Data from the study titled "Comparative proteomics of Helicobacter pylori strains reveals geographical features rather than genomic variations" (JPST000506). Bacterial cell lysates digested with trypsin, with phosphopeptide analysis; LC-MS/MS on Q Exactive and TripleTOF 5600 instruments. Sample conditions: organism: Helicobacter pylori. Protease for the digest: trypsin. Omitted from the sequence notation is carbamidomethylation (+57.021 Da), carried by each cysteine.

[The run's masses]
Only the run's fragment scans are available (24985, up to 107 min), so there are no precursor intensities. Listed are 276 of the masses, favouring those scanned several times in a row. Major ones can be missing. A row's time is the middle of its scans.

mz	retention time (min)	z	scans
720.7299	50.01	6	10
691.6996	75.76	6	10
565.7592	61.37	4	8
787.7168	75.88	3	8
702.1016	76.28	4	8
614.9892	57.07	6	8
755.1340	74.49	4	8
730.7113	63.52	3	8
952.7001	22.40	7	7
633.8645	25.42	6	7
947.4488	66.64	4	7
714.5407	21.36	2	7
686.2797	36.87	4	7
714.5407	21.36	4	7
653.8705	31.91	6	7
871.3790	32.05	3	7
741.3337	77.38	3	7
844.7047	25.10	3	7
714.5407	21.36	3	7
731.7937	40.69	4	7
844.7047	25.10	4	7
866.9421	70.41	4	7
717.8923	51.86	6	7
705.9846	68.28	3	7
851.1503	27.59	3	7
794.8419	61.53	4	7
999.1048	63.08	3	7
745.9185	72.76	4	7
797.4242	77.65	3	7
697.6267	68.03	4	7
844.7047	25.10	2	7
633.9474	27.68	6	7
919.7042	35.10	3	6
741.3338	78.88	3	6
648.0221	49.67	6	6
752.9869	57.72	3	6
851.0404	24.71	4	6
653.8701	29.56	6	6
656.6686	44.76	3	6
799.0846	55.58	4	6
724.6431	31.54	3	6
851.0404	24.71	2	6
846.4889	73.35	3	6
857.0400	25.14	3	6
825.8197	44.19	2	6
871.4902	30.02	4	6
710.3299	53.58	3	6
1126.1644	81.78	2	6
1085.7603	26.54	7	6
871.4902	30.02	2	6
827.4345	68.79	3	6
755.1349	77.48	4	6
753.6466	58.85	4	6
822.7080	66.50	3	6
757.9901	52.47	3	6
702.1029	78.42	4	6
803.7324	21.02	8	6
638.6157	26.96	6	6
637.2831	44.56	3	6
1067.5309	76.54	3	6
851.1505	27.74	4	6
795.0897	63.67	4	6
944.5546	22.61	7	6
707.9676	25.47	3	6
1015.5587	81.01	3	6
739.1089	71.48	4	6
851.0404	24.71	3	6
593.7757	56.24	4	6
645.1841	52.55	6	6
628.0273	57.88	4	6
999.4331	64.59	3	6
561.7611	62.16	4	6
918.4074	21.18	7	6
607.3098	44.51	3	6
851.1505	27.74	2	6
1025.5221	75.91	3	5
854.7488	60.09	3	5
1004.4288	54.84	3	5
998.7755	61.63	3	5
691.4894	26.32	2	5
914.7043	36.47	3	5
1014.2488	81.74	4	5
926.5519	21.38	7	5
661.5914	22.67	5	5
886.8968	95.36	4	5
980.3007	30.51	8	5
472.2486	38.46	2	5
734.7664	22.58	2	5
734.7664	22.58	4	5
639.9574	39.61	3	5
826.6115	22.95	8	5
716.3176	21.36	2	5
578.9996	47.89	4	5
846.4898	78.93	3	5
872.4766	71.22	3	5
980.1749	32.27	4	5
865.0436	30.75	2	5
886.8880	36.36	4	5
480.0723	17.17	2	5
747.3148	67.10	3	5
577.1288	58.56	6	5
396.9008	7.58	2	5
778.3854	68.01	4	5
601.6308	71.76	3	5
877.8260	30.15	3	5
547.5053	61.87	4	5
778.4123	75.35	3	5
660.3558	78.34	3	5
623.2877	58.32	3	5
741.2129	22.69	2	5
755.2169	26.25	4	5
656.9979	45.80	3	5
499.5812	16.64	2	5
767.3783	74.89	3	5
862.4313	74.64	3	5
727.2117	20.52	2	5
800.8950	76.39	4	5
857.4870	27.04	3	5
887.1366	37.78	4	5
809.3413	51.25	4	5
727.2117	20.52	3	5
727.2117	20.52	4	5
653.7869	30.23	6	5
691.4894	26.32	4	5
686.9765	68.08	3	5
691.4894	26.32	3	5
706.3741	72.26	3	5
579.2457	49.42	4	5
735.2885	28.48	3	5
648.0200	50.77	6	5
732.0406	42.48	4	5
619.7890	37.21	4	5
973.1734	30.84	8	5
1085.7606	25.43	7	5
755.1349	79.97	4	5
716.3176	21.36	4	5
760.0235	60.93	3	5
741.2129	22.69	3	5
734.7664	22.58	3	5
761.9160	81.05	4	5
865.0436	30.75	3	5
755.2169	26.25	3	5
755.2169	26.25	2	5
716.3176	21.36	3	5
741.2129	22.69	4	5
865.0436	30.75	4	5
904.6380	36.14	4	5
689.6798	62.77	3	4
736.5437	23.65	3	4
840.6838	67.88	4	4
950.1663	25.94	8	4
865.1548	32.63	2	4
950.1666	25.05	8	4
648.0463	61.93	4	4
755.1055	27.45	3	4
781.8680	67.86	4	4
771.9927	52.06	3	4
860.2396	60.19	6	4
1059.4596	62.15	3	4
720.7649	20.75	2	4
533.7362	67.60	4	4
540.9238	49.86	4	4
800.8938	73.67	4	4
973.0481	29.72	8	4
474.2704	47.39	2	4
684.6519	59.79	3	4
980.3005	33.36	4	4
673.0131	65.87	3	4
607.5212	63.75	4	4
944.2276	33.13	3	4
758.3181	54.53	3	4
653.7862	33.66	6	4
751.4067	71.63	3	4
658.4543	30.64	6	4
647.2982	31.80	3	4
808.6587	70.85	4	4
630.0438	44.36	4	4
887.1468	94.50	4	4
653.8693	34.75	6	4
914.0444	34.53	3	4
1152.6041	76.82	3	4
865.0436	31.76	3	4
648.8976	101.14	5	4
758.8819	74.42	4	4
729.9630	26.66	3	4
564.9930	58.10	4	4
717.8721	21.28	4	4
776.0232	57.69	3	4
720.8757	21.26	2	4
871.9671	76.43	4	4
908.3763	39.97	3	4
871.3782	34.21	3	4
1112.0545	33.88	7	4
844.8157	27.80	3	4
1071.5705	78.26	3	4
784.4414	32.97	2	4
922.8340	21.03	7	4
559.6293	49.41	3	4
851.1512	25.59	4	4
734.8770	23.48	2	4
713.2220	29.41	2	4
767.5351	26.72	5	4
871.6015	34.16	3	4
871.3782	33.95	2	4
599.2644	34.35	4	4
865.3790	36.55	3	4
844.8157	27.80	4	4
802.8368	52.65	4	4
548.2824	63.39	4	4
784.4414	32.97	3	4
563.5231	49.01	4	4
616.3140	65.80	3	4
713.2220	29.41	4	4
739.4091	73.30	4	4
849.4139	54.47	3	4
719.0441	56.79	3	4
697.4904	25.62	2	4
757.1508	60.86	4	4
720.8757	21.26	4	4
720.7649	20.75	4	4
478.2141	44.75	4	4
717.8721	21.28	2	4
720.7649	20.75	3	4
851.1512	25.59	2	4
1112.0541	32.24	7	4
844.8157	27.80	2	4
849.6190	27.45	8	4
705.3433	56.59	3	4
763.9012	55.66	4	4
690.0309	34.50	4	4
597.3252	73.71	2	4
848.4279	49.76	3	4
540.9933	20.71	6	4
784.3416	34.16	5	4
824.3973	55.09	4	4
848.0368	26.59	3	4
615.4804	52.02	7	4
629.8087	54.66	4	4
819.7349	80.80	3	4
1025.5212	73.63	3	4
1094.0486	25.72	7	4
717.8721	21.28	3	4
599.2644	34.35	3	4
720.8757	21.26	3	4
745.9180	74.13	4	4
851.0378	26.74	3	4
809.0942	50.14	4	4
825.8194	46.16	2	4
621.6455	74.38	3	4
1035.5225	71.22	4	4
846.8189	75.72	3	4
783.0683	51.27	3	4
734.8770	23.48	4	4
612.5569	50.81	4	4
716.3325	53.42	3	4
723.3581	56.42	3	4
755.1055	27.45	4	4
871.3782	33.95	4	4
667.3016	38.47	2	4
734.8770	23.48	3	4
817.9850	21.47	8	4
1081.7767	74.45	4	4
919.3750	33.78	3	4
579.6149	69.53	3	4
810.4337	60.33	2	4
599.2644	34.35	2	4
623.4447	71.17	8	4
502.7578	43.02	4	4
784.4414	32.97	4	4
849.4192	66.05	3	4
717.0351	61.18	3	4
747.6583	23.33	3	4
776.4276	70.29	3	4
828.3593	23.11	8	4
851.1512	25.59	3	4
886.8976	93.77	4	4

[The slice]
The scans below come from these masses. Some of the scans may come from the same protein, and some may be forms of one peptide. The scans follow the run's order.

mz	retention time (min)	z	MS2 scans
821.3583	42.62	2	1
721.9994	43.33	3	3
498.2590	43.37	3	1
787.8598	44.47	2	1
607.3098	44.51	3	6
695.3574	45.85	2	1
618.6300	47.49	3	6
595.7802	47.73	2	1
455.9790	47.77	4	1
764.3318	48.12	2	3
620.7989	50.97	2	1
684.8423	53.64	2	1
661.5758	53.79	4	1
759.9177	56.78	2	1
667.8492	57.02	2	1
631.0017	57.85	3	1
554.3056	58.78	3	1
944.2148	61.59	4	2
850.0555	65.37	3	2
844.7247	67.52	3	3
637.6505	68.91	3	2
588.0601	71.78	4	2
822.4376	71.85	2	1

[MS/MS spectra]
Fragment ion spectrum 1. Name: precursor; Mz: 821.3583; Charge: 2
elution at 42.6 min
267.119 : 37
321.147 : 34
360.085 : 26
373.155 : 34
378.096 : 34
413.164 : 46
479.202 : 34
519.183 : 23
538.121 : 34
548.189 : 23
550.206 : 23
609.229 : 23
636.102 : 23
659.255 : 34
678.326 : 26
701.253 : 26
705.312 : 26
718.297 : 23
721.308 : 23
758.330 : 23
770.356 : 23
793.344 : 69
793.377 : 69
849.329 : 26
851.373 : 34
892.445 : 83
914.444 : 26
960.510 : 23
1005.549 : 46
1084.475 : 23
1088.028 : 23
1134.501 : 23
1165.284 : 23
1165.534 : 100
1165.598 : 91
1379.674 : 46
Possible peptides: {"M(+15.99)DDVCLVSGIGCSGR": "confident, 99%"}
Fragment annotation:
y_11	1165.53
y_9	892.45
y_8	793.38
y_13	1379.67
b_4-CH4SO	413.16
y_10	1005.55
b_3	378.10
y_4	479.20
b_3-H2O	360.09
b_7	849.33
y_5-NH3	519.18

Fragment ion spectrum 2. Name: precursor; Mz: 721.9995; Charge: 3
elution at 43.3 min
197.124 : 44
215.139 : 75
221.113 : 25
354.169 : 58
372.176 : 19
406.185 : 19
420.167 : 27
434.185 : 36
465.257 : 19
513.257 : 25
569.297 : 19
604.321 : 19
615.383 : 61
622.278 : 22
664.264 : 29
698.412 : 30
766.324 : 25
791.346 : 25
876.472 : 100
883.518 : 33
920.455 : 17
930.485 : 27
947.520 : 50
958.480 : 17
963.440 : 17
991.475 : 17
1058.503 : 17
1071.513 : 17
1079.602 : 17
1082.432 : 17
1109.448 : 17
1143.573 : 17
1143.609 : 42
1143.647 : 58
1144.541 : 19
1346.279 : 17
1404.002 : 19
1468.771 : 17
Possible peptides: unidentified

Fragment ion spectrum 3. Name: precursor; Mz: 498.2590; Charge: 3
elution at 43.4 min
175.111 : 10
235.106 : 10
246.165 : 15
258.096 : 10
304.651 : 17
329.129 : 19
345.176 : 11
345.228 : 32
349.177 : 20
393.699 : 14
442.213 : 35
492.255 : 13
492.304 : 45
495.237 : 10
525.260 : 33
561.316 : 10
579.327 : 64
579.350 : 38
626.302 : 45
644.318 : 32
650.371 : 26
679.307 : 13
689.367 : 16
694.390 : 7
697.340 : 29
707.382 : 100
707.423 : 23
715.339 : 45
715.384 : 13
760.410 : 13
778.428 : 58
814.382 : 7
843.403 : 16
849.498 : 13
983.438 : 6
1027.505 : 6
Possible peptides: {"PCALTTAAGASFVAR": "confident, 99%"}
Fragment annotation:
y_7	707.38
y_5	579.33
y_8	778.43
b_6-H2O	626.30
y_4	492.30
b_7	715.34
b_4	442.21
b_5-H2O	525.26
y_3	345.23
b_6	644.32
b_7-H2O	697.34
y_6	650.37
b_3	329.13
y_7-H2O	689.37
b_9	843.40
y_2	246.17
y_8-H2O	760.41
parent-H2O^3	492.26
y_9	849.50
internal TTAA	345.18
internal SF	235.11
b_2	258.10
y_5-H2O	561.32
b_11-H2O	983.44

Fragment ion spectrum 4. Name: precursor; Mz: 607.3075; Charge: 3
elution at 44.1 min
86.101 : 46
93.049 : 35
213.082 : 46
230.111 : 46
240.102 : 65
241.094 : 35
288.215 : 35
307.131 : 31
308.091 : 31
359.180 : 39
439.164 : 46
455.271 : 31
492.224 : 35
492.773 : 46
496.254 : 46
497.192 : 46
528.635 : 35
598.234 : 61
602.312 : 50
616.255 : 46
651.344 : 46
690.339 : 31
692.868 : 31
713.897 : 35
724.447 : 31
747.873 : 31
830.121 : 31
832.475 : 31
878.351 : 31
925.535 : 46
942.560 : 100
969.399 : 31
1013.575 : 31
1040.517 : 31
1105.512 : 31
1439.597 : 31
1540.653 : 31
Possible peptides: not identified

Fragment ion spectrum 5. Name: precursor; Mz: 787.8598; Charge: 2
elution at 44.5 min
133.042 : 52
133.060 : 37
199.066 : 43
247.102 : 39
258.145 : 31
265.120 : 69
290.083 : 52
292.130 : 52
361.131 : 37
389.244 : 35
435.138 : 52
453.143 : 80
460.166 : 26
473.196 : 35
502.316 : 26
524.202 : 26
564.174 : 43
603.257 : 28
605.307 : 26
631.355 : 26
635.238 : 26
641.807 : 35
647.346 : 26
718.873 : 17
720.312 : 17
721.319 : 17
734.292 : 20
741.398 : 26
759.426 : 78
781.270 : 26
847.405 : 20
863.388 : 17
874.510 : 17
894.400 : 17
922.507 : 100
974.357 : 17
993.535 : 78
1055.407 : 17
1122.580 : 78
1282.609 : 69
Possible peptides: {"EYCEAYQEIIEK": "confident, 99%"}
Fragment annotation:
y_7	922.51
b_3	453.14
y_8	993.54
y_6	759.43
y_9	1122.58
a_2	265.12
y_10	1282.61
imm. C(cam)	133.04
internal CE	290.08
internal YQ	292.13
b_3-H2O	435.14
b_4-H2O	564.17
y_3	389.24
y_10^2	641.81
y_2-H2O	258.15
y_4	502.32
y_5	631.36
b_5-H2O	635.24
y_6-H2O	741.40
b_8-H2O	1055.41

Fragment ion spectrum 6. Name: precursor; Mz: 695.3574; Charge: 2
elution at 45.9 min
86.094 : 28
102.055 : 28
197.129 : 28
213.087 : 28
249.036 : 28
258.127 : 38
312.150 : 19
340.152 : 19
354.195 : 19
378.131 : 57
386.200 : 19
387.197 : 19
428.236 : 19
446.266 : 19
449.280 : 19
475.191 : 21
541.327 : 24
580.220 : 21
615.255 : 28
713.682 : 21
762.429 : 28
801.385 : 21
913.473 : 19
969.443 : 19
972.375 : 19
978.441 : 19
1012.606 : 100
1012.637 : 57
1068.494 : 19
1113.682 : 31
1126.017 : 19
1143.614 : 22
Possible peptides: {"M(+15.99)ETPIVSGIALDK": "fairly confident, 90%"}
Fragment annotation:
y_10	1012.61
b_3	378.13
y_11	1113.68
imm. L/I	86.09
imm. E	102.06
b_2-CH4SO	213.09
y_5-H2O	541.33
b_4	475.19
y_4-H2O	428.24
y_4	446.27
y_9-H2O^2	449.28

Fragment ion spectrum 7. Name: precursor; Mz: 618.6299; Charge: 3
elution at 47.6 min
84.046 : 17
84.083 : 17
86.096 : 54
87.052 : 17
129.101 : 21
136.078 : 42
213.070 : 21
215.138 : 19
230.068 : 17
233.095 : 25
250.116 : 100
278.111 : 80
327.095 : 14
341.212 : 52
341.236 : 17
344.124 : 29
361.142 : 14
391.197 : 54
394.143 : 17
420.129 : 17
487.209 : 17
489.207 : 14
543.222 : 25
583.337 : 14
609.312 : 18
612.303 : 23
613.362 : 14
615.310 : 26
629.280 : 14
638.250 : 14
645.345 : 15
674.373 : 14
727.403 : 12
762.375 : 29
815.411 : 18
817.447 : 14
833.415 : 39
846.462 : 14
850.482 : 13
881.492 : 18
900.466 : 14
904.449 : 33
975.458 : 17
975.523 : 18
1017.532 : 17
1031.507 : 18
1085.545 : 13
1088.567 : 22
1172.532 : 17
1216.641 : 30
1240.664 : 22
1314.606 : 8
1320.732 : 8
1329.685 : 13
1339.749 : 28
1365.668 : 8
Possible peptides: {"NYIAFKLDEEAAQNNN": "fairly confident, 90%"}
Fragment annotation:
a_2	250.12
b_2	278.11
b_3	391.20
imm. L/I	86.10
imm. Y	136.08
y_3-NH3	344.12
y_5-NH3	543.22
b_10^2	612.30
b_5	609.31
internal LDEE	487.21
imm. E-H2O	84.05
imm. K-NH3	84.08
a_1	87.05
y_3	361.14
y_4	489.21
b_7	850.48
b_12	1365.67

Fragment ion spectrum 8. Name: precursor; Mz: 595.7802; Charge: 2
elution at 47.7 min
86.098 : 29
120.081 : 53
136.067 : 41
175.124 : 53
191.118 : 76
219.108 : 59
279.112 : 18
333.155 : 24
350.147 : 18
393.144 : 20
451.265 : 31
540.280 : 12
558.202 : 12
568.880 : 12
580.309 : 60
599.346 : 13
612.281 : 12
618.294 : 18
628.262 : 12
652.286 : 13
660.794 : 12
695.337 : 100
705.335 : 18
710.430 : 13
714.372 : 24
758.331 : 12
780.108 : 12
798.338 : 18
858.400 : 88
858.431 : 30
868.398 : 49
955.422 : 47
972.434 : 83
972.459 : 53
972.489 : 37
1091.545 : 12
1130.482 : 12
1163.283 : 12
Possible peptides: {"AFNYDEYLR": "confident, 99%"}
Fragment annotation:
y_5	695.34
y_6	858.40
y_7	972.43
a_2	191.12
y_4	580.31
b_2	219.11
imm. F	120.08
y_7-NH3	955.42
y_3	451.27
imm. L/I	86.10
b_3	333.16
internal NYD	393.14

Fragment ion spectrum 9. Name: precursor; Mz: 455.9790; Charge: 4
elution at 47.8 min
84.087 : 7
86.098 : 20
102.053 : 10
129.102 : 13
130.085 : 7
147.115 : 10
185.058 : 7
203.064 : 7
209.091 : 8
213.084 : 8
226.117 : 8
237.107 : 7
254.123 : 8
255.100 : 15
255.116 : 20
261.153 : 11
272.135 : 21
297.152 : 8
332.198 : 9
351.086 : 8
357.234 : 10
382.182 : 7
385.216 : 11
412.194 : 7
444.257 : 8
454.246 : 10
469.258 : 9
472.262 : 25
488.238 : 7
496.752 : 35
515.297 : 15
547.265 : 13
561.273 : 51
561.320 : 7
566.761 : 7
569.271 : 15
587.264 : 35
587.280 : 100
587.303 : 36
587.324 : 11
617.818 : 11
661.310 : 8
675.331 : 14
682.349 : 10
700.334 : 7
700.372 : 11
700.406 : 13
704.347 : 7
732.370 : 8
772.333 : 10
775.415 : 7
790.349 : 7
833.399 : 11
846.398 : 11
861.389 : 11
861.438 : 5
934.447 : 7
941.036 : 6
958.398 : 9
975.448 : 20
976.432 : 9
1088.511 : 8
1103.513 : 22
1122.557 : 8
Possible peptides: {"DRLSDLENRFENANK": "confident, 99%"}
Fragment annotation:
b_5	587.28
y_9^2	561.27
y_8^2	496.75
b_4	472.26
y_9-H2O	1103.51
b_2	272.14
imm. L/I	86.10
b_2-NH3	255.12
y_8-NH3	975.45
y_14^3	569.27
y_11^2	675.33
y_1-H2O	129.10
internal ENRF	547.27
y_2	261.15
b_3	385.22
y_10^2	617.82
b_6	700.37
a_3	357.23
imm. E	102.05
y_1	147.12
b_4-H2O	454.25
b_6-H2O	682.35
b_13-NH3^2	772.33
y_3	332.20
b_2-H2O	254.12
a_4	444.26
y_8-NH3^2	488.24
y_13^2	775.42
y_1-NH3	130.09
internal SD-H2O	185.06
internal SD	203.06
y_6-H2O	704.35
y_7-NH3	861.44

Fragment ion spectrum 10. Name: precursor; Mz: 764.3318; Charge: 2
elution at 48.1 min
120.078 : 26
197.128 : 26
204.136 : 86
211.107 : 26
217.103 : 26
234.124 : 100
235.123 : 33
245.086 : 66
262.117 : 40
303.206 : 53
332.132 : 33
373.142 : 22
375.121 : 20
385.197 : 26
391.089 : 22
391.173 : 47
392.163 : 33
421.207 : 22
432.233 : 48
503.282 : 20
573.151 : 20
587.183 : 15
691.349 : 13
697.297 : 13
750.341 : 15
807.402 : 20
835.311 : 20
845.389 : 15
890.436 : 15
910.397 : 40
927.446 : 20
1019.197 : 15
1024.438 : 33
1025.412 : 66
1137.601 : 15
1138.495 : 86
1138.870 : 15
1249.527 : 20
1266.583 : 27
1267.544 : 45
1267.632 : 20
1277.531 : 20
Possible peptides: {"NFELDCDMAEVGK": "confident, 99%"}
Fragment annotation:
a_2	234.12
y_2	204.14
b_2-NH3	245.09
b_8	1025.41
y_3	303.21
y_4	432.23
b_3	391.17
b_2	262.12
y_9	1024.44
internal MAE	332.13
y_11	1266.58
imm. F	120.08
b_3-H2O	373.14
internal DCD	391.09
y_11-NH3	1249.53
y_5	503.28

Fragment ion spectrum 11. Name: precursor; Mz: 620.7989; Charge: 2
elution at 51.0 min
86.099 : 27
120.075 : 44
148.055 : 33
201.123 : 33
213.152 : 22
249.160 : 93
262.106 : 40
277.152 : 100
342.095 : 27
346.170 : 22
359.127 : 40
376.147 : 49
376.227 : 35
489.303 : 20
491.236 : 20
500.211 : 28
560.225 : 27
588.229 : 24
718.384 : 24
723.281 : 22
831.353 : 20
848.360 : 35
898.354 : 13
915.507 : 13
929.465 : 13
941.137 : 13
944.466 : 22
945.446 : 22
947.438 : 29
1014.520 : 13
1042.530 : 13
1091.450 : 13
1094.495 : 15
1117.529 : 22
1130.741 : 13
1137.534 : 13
Possible peptides: {"YIVINDFNNE": "confident, 99%"}
Fragment annotation:
b_2	277.15
a_2	249.16
y_3	376.15
y_2	262.11
y_3-NH3	359.13
b_3	376.23
y_7-NH3	848.36
y_1	148.06
y_8-NH3	947.44
imm. L/I	86.10
b_6	718.38
b_4	489.30

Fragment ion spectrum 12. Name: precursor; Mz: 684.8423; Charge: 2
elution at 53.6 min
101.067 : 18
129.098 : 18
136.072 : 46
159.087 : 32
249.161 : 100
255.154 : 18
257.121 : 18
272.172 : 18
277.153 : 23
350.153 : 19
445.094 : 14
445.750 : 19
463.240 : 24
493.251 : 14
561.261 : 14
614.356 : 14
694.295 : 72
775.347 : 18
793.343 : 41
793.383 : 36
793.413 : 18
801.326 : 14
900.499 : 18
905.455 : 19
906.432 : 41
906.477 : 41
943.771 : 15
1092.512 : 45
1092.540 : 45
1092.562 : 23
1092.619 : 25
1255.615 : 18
Possible peptides: {"LYWLVDESTDK": "confident, 99%"}
Fragment annotation:
a_2	249.16
y_6	694.30
y_9	1092.51
y_7	793.34
y_8	906.43
b_3	463.24
b_2	277.15
internal YW	350.15
y_1-H2O	129.10
y_7-H2O	775.35
y_10	1255.62
y_5-H2O	561.26

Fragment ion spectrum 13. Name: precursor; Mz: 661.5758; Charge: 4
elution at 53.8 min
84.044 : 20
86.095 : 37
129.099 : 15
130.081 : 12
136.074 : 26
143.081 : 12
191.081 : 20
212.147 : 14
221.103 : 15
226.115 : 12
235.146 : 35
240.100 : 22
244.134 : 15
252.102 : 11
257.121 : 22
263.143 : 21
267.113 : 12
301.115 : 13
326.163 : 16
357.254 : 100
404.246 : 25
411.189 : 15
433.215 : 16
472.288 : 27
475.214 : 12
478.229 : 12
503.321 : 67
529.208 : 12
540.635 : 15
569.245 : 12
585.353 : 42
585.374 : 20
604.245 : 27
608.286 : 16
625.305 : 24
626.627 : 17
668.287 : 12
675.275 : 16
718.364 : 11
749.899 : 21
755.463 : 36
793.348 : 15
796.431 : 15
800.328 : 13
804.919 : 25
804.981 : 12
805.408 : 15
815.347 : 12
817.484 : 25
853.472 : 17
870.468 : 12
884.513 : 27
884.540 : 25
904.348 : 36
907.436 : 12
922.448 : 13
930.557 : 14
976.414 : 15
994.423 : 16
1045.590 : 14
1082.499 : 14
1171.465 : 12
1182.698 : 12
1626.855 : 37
Possible peptides: {"SMQQEANDIQTNTHDINSIVGSIK": "fairly confident, 90%"}
Fragment annotation:
y_5	503.32
y_15	1626.86
imm. L/I	86.10
b_8	904.35
b_5	604.25
y_4	404.25
y_15-H2O^2	804.92
y_8	817.48
y_14^2	749.90
a_2	191.08
imm. E-H2O	84.04
b_6	675.28
internal VGS	244.13
y_15-NH3^2	805.41
y_9	930.56
y_10	1045.59
internal AND	301.12
y_16^2	870.47
internal VGS-H2O	226.12

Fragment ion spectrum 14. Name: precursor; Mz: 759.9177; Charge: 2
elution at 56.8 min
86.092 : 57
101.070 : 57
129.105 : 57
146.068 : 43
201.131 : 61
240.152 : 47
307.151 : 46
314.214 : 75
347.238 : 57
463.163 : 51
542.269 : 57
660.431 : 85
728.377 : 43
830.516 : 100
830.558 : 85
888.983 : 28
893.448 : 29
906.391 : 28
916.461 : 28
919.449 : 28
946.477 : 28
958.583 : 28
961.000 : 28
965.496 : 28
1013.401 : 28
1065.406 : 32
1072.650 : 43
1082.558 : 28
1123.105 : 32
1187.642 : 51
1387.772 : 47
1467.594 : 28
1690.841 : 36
Possible peptides: {"MSLDNQAVSILISK": "fairly confident, 95%"}
Fragment annotation:
y_8	830.52
y_6	660.43
imm. Q	101.07
y_1-H2O	129.11
y_3	347.24
y_11	1187.64
y_13	1387.77
y_10	1072.65
y_9	958.58

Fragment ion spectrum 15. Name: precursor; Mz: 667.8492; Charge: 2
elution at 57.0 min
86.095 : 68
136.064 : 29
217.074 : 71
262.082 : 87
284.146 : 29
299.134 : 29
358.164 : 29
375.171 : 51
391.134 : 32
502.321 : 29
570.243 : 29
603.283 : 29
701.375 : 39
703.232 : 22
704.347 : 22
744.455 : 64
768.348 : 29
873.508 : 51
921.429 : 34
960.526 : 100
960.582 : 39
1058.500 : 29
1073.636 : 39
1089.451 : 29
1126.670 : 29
Possible peptides: {"M(+15.99)NLSEIEELIK": "confident, 99%"}
Fragment annotation:
y_8	960.53
b_2	262.08
imm. L/I	86.10
y_6	744.46
b_3	375.17
y_7	873.51
y_9	1073.64
y_4	502.32
b_9-NH3	1058.50
b_6	704.35

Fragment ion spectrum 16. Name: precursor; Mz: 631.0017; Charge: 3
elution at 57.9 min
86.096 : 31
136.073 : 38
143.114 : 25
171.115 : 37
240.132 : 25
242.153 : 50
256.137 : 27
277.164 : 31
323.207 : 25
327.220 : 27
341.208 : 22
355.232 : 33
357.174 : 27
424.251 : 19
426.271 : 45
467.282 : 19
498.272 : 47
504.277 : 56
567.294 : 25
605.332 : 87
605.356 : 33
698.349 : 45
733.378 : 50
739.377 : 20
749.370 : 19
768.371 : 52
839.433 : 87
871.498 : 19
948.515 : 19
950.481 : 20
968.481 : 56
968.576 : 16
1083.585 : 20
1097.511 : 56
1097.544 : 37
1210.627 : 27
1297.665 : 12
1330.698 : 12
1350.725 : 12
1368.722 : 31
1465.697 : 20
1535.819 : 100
Possible peptides: {"AVALAPASLEEAYTETVR": "confident, 99%"}
Fragment annotation:
y_7	839.43
y_5	605.33
y_4	504.28
y_8	968.48
y_9	1097.51
y_6	768.37
y_13^2	733.38
b_3	242.15
b_5	426.27
imm. Y	136.07
b_2	171.12
b_4	355.23
imm. L/I	86.10
y_12	1368.72
internal PAS	256.14
y_10	1210.63
a_2	143.11
y_8-H2O	950.48
y_13	1465.70
y_11	1297.67

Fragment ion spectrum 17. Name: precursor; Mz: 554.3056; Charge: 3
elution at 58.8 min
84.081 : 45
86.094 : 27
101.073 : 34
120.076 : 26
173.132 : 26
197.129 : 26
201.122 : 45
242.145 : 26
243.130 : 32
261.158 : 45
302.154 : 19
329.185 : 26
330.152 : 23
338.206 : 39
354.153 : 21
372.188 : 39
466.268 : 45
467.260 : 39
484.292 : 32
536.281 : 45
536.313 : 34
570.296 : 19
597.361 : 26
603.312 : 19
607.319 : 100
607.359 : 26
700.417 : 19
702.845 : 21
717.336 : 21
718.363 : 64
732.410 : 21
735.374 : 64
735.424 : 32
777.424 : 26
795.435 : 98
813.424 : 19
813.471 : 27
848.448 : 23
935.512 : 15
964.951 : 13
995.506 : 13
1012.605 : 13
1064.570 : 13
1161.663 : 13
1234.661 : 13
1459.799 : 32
Possible peptides: {"QLIELESLQAFQNK": "confident, 99%"}
Fragment annotation:
y_5	607.32
b_7-H2O	795.44
y_6-NH3	718.36
y_6	735.37
imm. K-NH3	84.08
y_2	261.16
internal SL	201.12
b_4-H2O	466.27
y_4	536.28
b_3-NH3	338.21
y_3-NH3	372.19
b_4-NH3	467.26
a_1	101.07
b_4	484.29
internal IE	243.13
imm. L/I	86.09
b_2	242.15
b_5	597.36
internal SL-CO	173.13
internal SLQ	329.19
y_7	848.45
b_7	813.42
y_8	935.51
y_9	1064.57

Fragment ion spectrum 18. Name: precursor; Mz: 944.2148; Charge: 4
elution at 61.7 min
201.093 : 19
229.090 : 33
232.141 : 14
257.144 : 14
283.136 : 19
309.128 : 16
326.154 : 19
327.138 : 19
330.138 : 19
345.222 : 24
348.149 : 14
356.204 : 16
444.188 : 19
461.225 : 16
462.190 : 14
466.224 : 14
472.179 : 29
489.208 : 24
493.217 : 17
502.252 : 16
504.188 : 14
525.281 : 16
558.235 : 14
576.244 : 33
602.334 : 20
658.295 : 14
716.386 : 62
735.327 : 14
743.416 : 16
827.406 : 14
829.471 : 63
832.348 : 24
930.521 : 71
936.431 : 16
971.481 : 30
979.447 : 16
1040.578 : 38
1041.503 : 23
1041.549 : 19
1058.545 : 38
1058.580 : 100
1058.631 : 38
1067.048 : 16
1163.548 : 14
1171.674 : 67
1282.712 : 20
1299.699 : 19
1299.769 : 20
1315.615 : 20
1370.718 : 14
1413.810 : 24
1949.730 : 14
Possible peptides: {"NNPYSPQGIETNYYLNQNSYNQIQTINQELGR": "leaning, 80%", "NNPYSPQGIETNYYLNQNSYNQIQTINKELGR": "doubtful, 10%"}
Fragment annotation, assuming the first:
y_8	930.52
y_10	1171.67
y_7	829.47
y_6	716.39
y_9-H2O	1040.58
y_9	1058.55
b_2	229.09
b_5	576.24
b_9	971.48
b_4-NH3	472.18
y_12	1413.81
y_3	345.22
b_4	489.21
y_11-NH3	1282.71
y_5	602.33
b_12	1315.62
b_3	326.15
internal NQNS	444.19
a_2	201.09
internal YY	327.14
y_9-NH3	1041.55
y_11	1299.70
internal QNSY	493.22
b_3-NH3	309.13
a_4	461.23
y_18^2	1067.05
y_2	232.14
b_5-H2O	558.24

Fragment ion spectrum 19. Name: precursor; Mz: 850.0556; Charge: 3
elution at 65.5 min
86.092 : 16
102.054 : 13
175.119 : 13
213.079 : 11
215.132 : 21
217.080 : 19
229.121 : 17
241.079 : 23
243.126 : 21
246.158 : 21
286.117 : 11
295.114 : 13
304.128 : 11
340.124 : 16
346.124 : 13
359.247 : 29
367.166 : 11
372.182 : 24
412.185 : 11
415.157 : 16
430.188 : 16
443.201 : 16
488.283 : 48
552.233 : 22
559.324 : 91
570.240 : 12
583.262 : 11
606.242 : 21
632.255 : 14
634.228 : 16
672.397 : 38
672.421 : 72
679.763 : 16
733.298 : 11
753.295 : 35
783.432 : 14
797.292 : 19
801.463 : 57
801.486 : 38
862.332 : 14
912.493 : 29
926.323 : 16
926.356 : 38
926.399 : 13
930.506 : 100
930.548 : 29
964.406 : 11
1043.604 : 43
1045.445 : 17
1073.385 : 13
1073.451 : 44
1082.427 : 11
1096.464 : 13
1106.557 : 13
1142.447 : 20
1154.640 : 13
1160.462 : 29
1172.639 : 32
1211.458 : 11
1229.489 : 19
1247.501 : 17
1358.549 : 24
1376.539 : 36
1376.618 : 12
Possible peptides: {"M(+15.99)FDSHYEFSSEELEEIAEIAR": "confident, 99%"}
Fragment annotation:
y_8	930.51
y_5	559.32
y_7	801.46
y_4	488.28
y_9	1043.60
y_6	672.40
b_11	1376.54
b_12^2	753.30
y_10	1172.64
y_3	359.25
y_8-H2O	912.49
b_9	1160.46
b_11-H2O	1358.55
internal EEL	372.18
y_2	246.16
a_5	606.24
b_9-H2O	1142.45
b_6	797.29
internal SE	217.08
b_10-H2O	1229.49
y_2-NH3	229.12
b_10	1247.50
internal DSH	340.12
b_5	634.23
b_11-H2O^2	679.76
b_7	926.32
b_7-CH4SO	862.33
y_7-H2O	783.43
y_10-H2O	1154.64
imm. E	102.05
y_1	175.12
b_2	295.11
internal SEE	346.12
b_8	1073.39
b_5-CH4SO	570.24
b_6-CH4SO	733.30

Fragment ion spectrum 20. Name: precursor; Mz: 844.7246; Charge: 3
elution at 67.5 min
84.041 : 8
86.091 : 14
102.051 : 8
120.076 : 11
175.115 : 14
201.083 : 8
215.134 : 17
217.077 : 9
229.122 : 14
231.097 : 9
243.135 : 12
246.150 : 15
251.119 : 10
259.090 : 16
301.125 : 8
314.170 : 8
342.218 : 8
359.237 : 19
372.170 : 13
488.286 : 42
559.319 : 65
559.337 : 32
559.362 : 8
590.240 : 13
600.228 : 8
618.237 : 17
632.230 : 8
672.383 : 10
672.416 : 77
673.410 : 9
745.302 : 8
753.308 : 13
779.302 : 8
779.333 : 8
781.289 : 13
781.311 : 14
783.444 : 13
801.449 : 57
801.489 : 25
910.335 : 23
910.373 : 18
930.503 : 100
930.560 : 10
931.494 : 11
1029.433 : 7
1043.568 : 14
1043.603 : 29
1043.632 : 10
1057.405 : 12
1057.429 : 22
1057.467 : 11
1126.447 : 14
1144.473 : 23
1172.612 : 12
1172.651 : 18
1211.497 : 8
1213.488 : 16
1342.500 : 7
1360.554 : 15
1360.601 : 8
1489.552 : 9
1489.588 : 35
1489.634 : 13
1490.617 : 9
Against scan 19, the neutral mass is about 15.99 Da lighter. Recurring here: that scan's y_1, y_3, y_4, y_5, y_7 and y_8. Shifted by that mass: that scan's b_5 to 618.24, b_6 to 781.29, b_7 to 910.34, b_8 to 1057.41, b_9 to 1144.47.
Possible peptides: {"MFDSHYEFSSEELEEIAEIAR": "confident, 99%"}
Fragment annotation:
y_8	930.50
y_6	672.42
y_5	559.32
y_7	801.45
y_4	488.29
b_7	910.34
b_9	1144.47
y_3	359.24
b_5	618.24
b_10-H2O	1213.49
internal EE	259.09
b_11	1360.55
y_2	246.15
y_9	1043.57
b_9-H2O	1126.45
y_1	175.12
y_2-NH3	229.12
b_6	781.29
internal EEL	372.17
y_7-H2O	783.44
a_5	590.24
a_6	753.31
internal EL	243.14
y_10	1172.61
b_8	1057.41
y_8 M+1	931.49
a_2	251.12
internal SE	217.08
internal EE-CO	231.10
b_12	1489.55
y_6 M+1	673.41
internal EIA	314.17
y_3-NH3	342.22
imm. E-H2O	84.04
internal AE	201.08
internal HY	301.13
b_5-H2O	600.23
b_12^2	745.30
b_11-H2O	1342.50

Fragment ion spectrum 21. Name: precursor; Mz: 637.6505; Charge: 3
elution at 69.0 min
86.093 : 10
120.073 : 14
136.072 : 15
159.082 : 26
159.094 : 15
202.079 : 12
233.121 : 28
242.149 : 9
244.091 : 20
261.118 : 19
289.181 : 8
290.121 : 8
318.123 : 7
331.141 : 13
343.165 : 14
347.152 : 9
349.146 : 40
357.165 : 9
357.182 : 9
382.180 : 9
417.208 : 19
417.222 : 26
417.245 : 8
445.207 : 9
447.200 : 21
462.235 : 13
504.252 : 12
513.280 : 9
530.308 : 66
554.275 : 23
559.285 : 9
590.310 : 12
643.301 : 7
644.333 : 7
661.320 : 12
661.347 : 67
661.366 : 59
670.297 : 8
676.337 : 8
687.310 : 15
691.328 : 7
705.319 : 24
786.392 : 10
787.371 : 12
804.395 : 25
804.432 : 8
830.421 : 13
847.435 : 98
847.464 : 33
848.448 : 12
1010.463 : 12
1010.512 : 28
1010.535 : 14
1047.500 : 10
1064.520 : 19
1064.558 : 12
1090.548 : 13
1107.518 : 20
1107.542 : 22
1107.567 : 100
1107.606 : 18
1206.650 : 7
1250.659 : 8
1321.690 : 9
Possible peptides: {"NSFLQDVPYWMLQNR": "confident, 99%"}
Fragment annotation:
y_6	847.44
y_5	661.35
y_4	530.31
b_3	349.15
y_7	1010.51
y_3	417.22
b_7	804.40
b_6	705.32
y_8^2	554.28
y_8	1107.54
internal PYW	447.20
internal QD	244.09
b_9	1064.52
b_6-H2O	687.31
imm. W	159.09
internal QDV	343.17
y_8-NH3	1090.55
b_4	462.24
y_6-NH3	830.42
b_3-H2O	331.14
y_10^2	661.32
internal FLQD	504.25
b_2	202.08
b_5	590.31
b_7-NH3	787.37
y_6 M+1	848.45
b_7-H2O	786.39
b_9-NH3	1047.50
internal LQD	357.18
internal LQ	242.15
b_4-NH3	445.21
y_4-NH3	513.28
internal PYWML	691.33
internal WM	318.12
y_5-NH3	644.33
y_9	1206.65

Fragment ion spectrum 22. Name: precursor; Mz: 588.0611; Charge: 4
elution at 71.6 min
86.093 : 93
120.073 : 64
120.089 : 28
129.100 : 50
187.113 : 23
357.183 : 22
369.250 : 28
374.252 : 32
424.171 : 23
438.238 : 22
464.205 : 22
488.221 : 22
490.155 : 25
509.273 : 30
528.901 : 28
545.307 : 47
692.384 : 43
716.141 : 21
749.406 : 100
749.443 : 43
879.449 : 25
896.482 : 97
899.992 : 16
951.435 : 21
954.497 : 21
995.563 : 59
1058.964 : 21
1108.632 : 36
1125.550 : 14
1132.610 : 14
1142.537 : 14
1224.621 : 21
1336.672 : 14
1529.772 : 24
Possible peptides: {"GVAANLEEDSVGVIVFGFGNNIK": "fairly confident, 90%"}
Fragment annotation:
y_7	749.41
y_8	896.48
y_9	995.56
a_2	129.10
y_5	545.31
y_6	692.38
y_10	1108.63
y_3	374.25
b_6-NH3	509.27
internal VGVI	369.25
y_8-NH3	879.45
internal SV	187.11
internal NLE	357.18
b_13-NH3	1224.62
b_12-NH3	1125.55
b_12	1142.54
b_14-H2O	1336.67

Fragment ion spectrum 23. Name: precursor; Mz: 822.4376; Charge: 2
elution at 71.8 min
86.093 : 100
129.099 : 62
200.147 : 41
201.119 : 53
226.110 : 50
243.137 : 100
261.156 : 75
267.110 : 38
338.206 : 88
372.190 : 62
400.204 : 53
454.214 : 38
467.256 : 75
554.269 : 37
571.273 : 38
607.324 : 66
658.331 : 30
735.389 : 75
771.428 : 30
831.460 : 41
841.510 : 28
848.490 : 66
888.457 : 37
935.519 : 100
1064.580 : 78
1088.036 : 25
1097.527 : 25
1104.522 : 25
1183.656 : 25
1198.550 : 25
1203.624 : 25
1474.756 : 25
Relative to scan 17, this peptide measures about 17.03 Da lighter. The peaks in common include that scan's y_2, y_5, y_6, y_8 and y_9. Moved by the same mass: that scan's b_4 to 467.26.
Possible peptides: {"(-17.03)-QLIELESLQAFQNK": "confident, 99%"}
Fragment annotation:
y_8	935.52
b_3	338.21
y_9	1064.58
y_2	261.16
b_4	467.26
y_6	735.39
y_5	607.32
y_7	848.49
y_3-NH3	372.19
y_7-NH3	831.46

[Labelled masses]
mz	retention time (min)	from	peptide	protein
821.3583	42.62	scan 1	M(+15.99)DDVCLVSGIGCSGR	oorB
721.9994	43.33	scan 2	unknown	-
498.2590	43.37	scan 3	PCALTTAAGASFVAR	oorB
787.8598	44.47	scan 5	EYCEAYQEIIEK	oorB
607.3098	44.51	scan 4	unknown	-
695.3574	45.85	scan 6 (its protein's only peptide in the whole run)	M(+15.99)ETPIVSGIALDK	lysC (rests on one peptide)
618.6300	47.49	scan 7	NYIAFKLDEEAAQNNN	yajC
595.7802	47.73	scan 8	AFNYDEYLR	oorB
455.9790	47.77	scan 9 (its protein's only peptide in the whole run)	DRLSDLENRFENANK	PZ8b (A0AAC8SB44) (rests on one peptide)
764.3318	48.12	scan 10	NFELDCDMAEVGK	atpA
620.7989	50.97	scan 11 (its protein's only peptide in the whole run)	YIVINDFNNE	RNA-binding protein KhpB N-terminal domain-containing protein (A0AAD1G4L4) (rests on one peptide)
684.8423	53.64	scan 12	LYWLVDESTDK	Nitrogen fixation protein NifU (A0A7K1NYC8)
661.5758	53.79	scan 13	SMQQEANDIQTNTHDINSIVGSIK	Hemolysin (A0ABD7CCD2)
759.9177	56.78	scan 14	MSLDNQAVSILISK	a variant or close relative of Tumor necrosis factor alpha-inducing protein (A0A1A9HEG3)
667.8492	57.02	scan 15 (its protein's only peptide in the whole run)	M(+15.99)NLSEIEELIK	accB (rests on one peptide)
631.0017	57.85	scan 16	AVALAPASLEEAYTETVR	2-oxoglutarate synthase subunit alpha (A0A7K1P0Y5)
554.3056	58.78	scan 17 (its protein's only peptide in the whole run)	QLIELESLQAFQNK	a variant or close relative of serS (rests on one peptide)
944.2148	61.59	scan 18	NNPYSPQGIETNYYLNQNSYNQIQTINQELGR (uncertain)	a variant or close relative of babB, if the peptide is right
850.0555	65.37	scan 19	M(+15.99)FDSHYEFSSEELEEIAEIAR	NAD(P)H-dependent oxidoreductase (A0AAE7P5J0)
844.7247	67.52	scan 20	MFDSHYEFSSEELEEIAEIAR	NAD(P)H-dependent oxidoreductase (A0AAE7P5J0)
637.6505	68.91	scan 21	NSFLQDVPYWMLQNR	Tumor necrosis factor alpha-inducing protein (A0A1A9HEG3)
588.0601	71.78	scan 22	GVAANLEEDSVGVIVFGFGNNIK	atpA
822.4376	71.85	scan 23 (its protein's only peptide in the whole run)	(-17.03)-QLIELESLQAFQNK	a variant or close relative of serS (rests on one peptide)

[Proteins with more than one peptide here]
- Scans 1, 3, 5 and 8: 4 peptides of OorB subunit of 2-oxoglutarate:acceptor oxidoreductase (oorB, O68229). These scans cover residues 2-10, 42-56, 157-171 and 258-269 of its 274 residues.
- Scans 10 and 22: 2 peptides of ATP synthase subunit alpha (atpA, P55987). These scans cover residues 19-31 and 62-84 of its 503 residues.
- Scans 14 and 21: 2 peptides of Tumor necrosis factor alpha-inducing protein (AA977_02720, A0A1A9HEG3) or of its close relatives.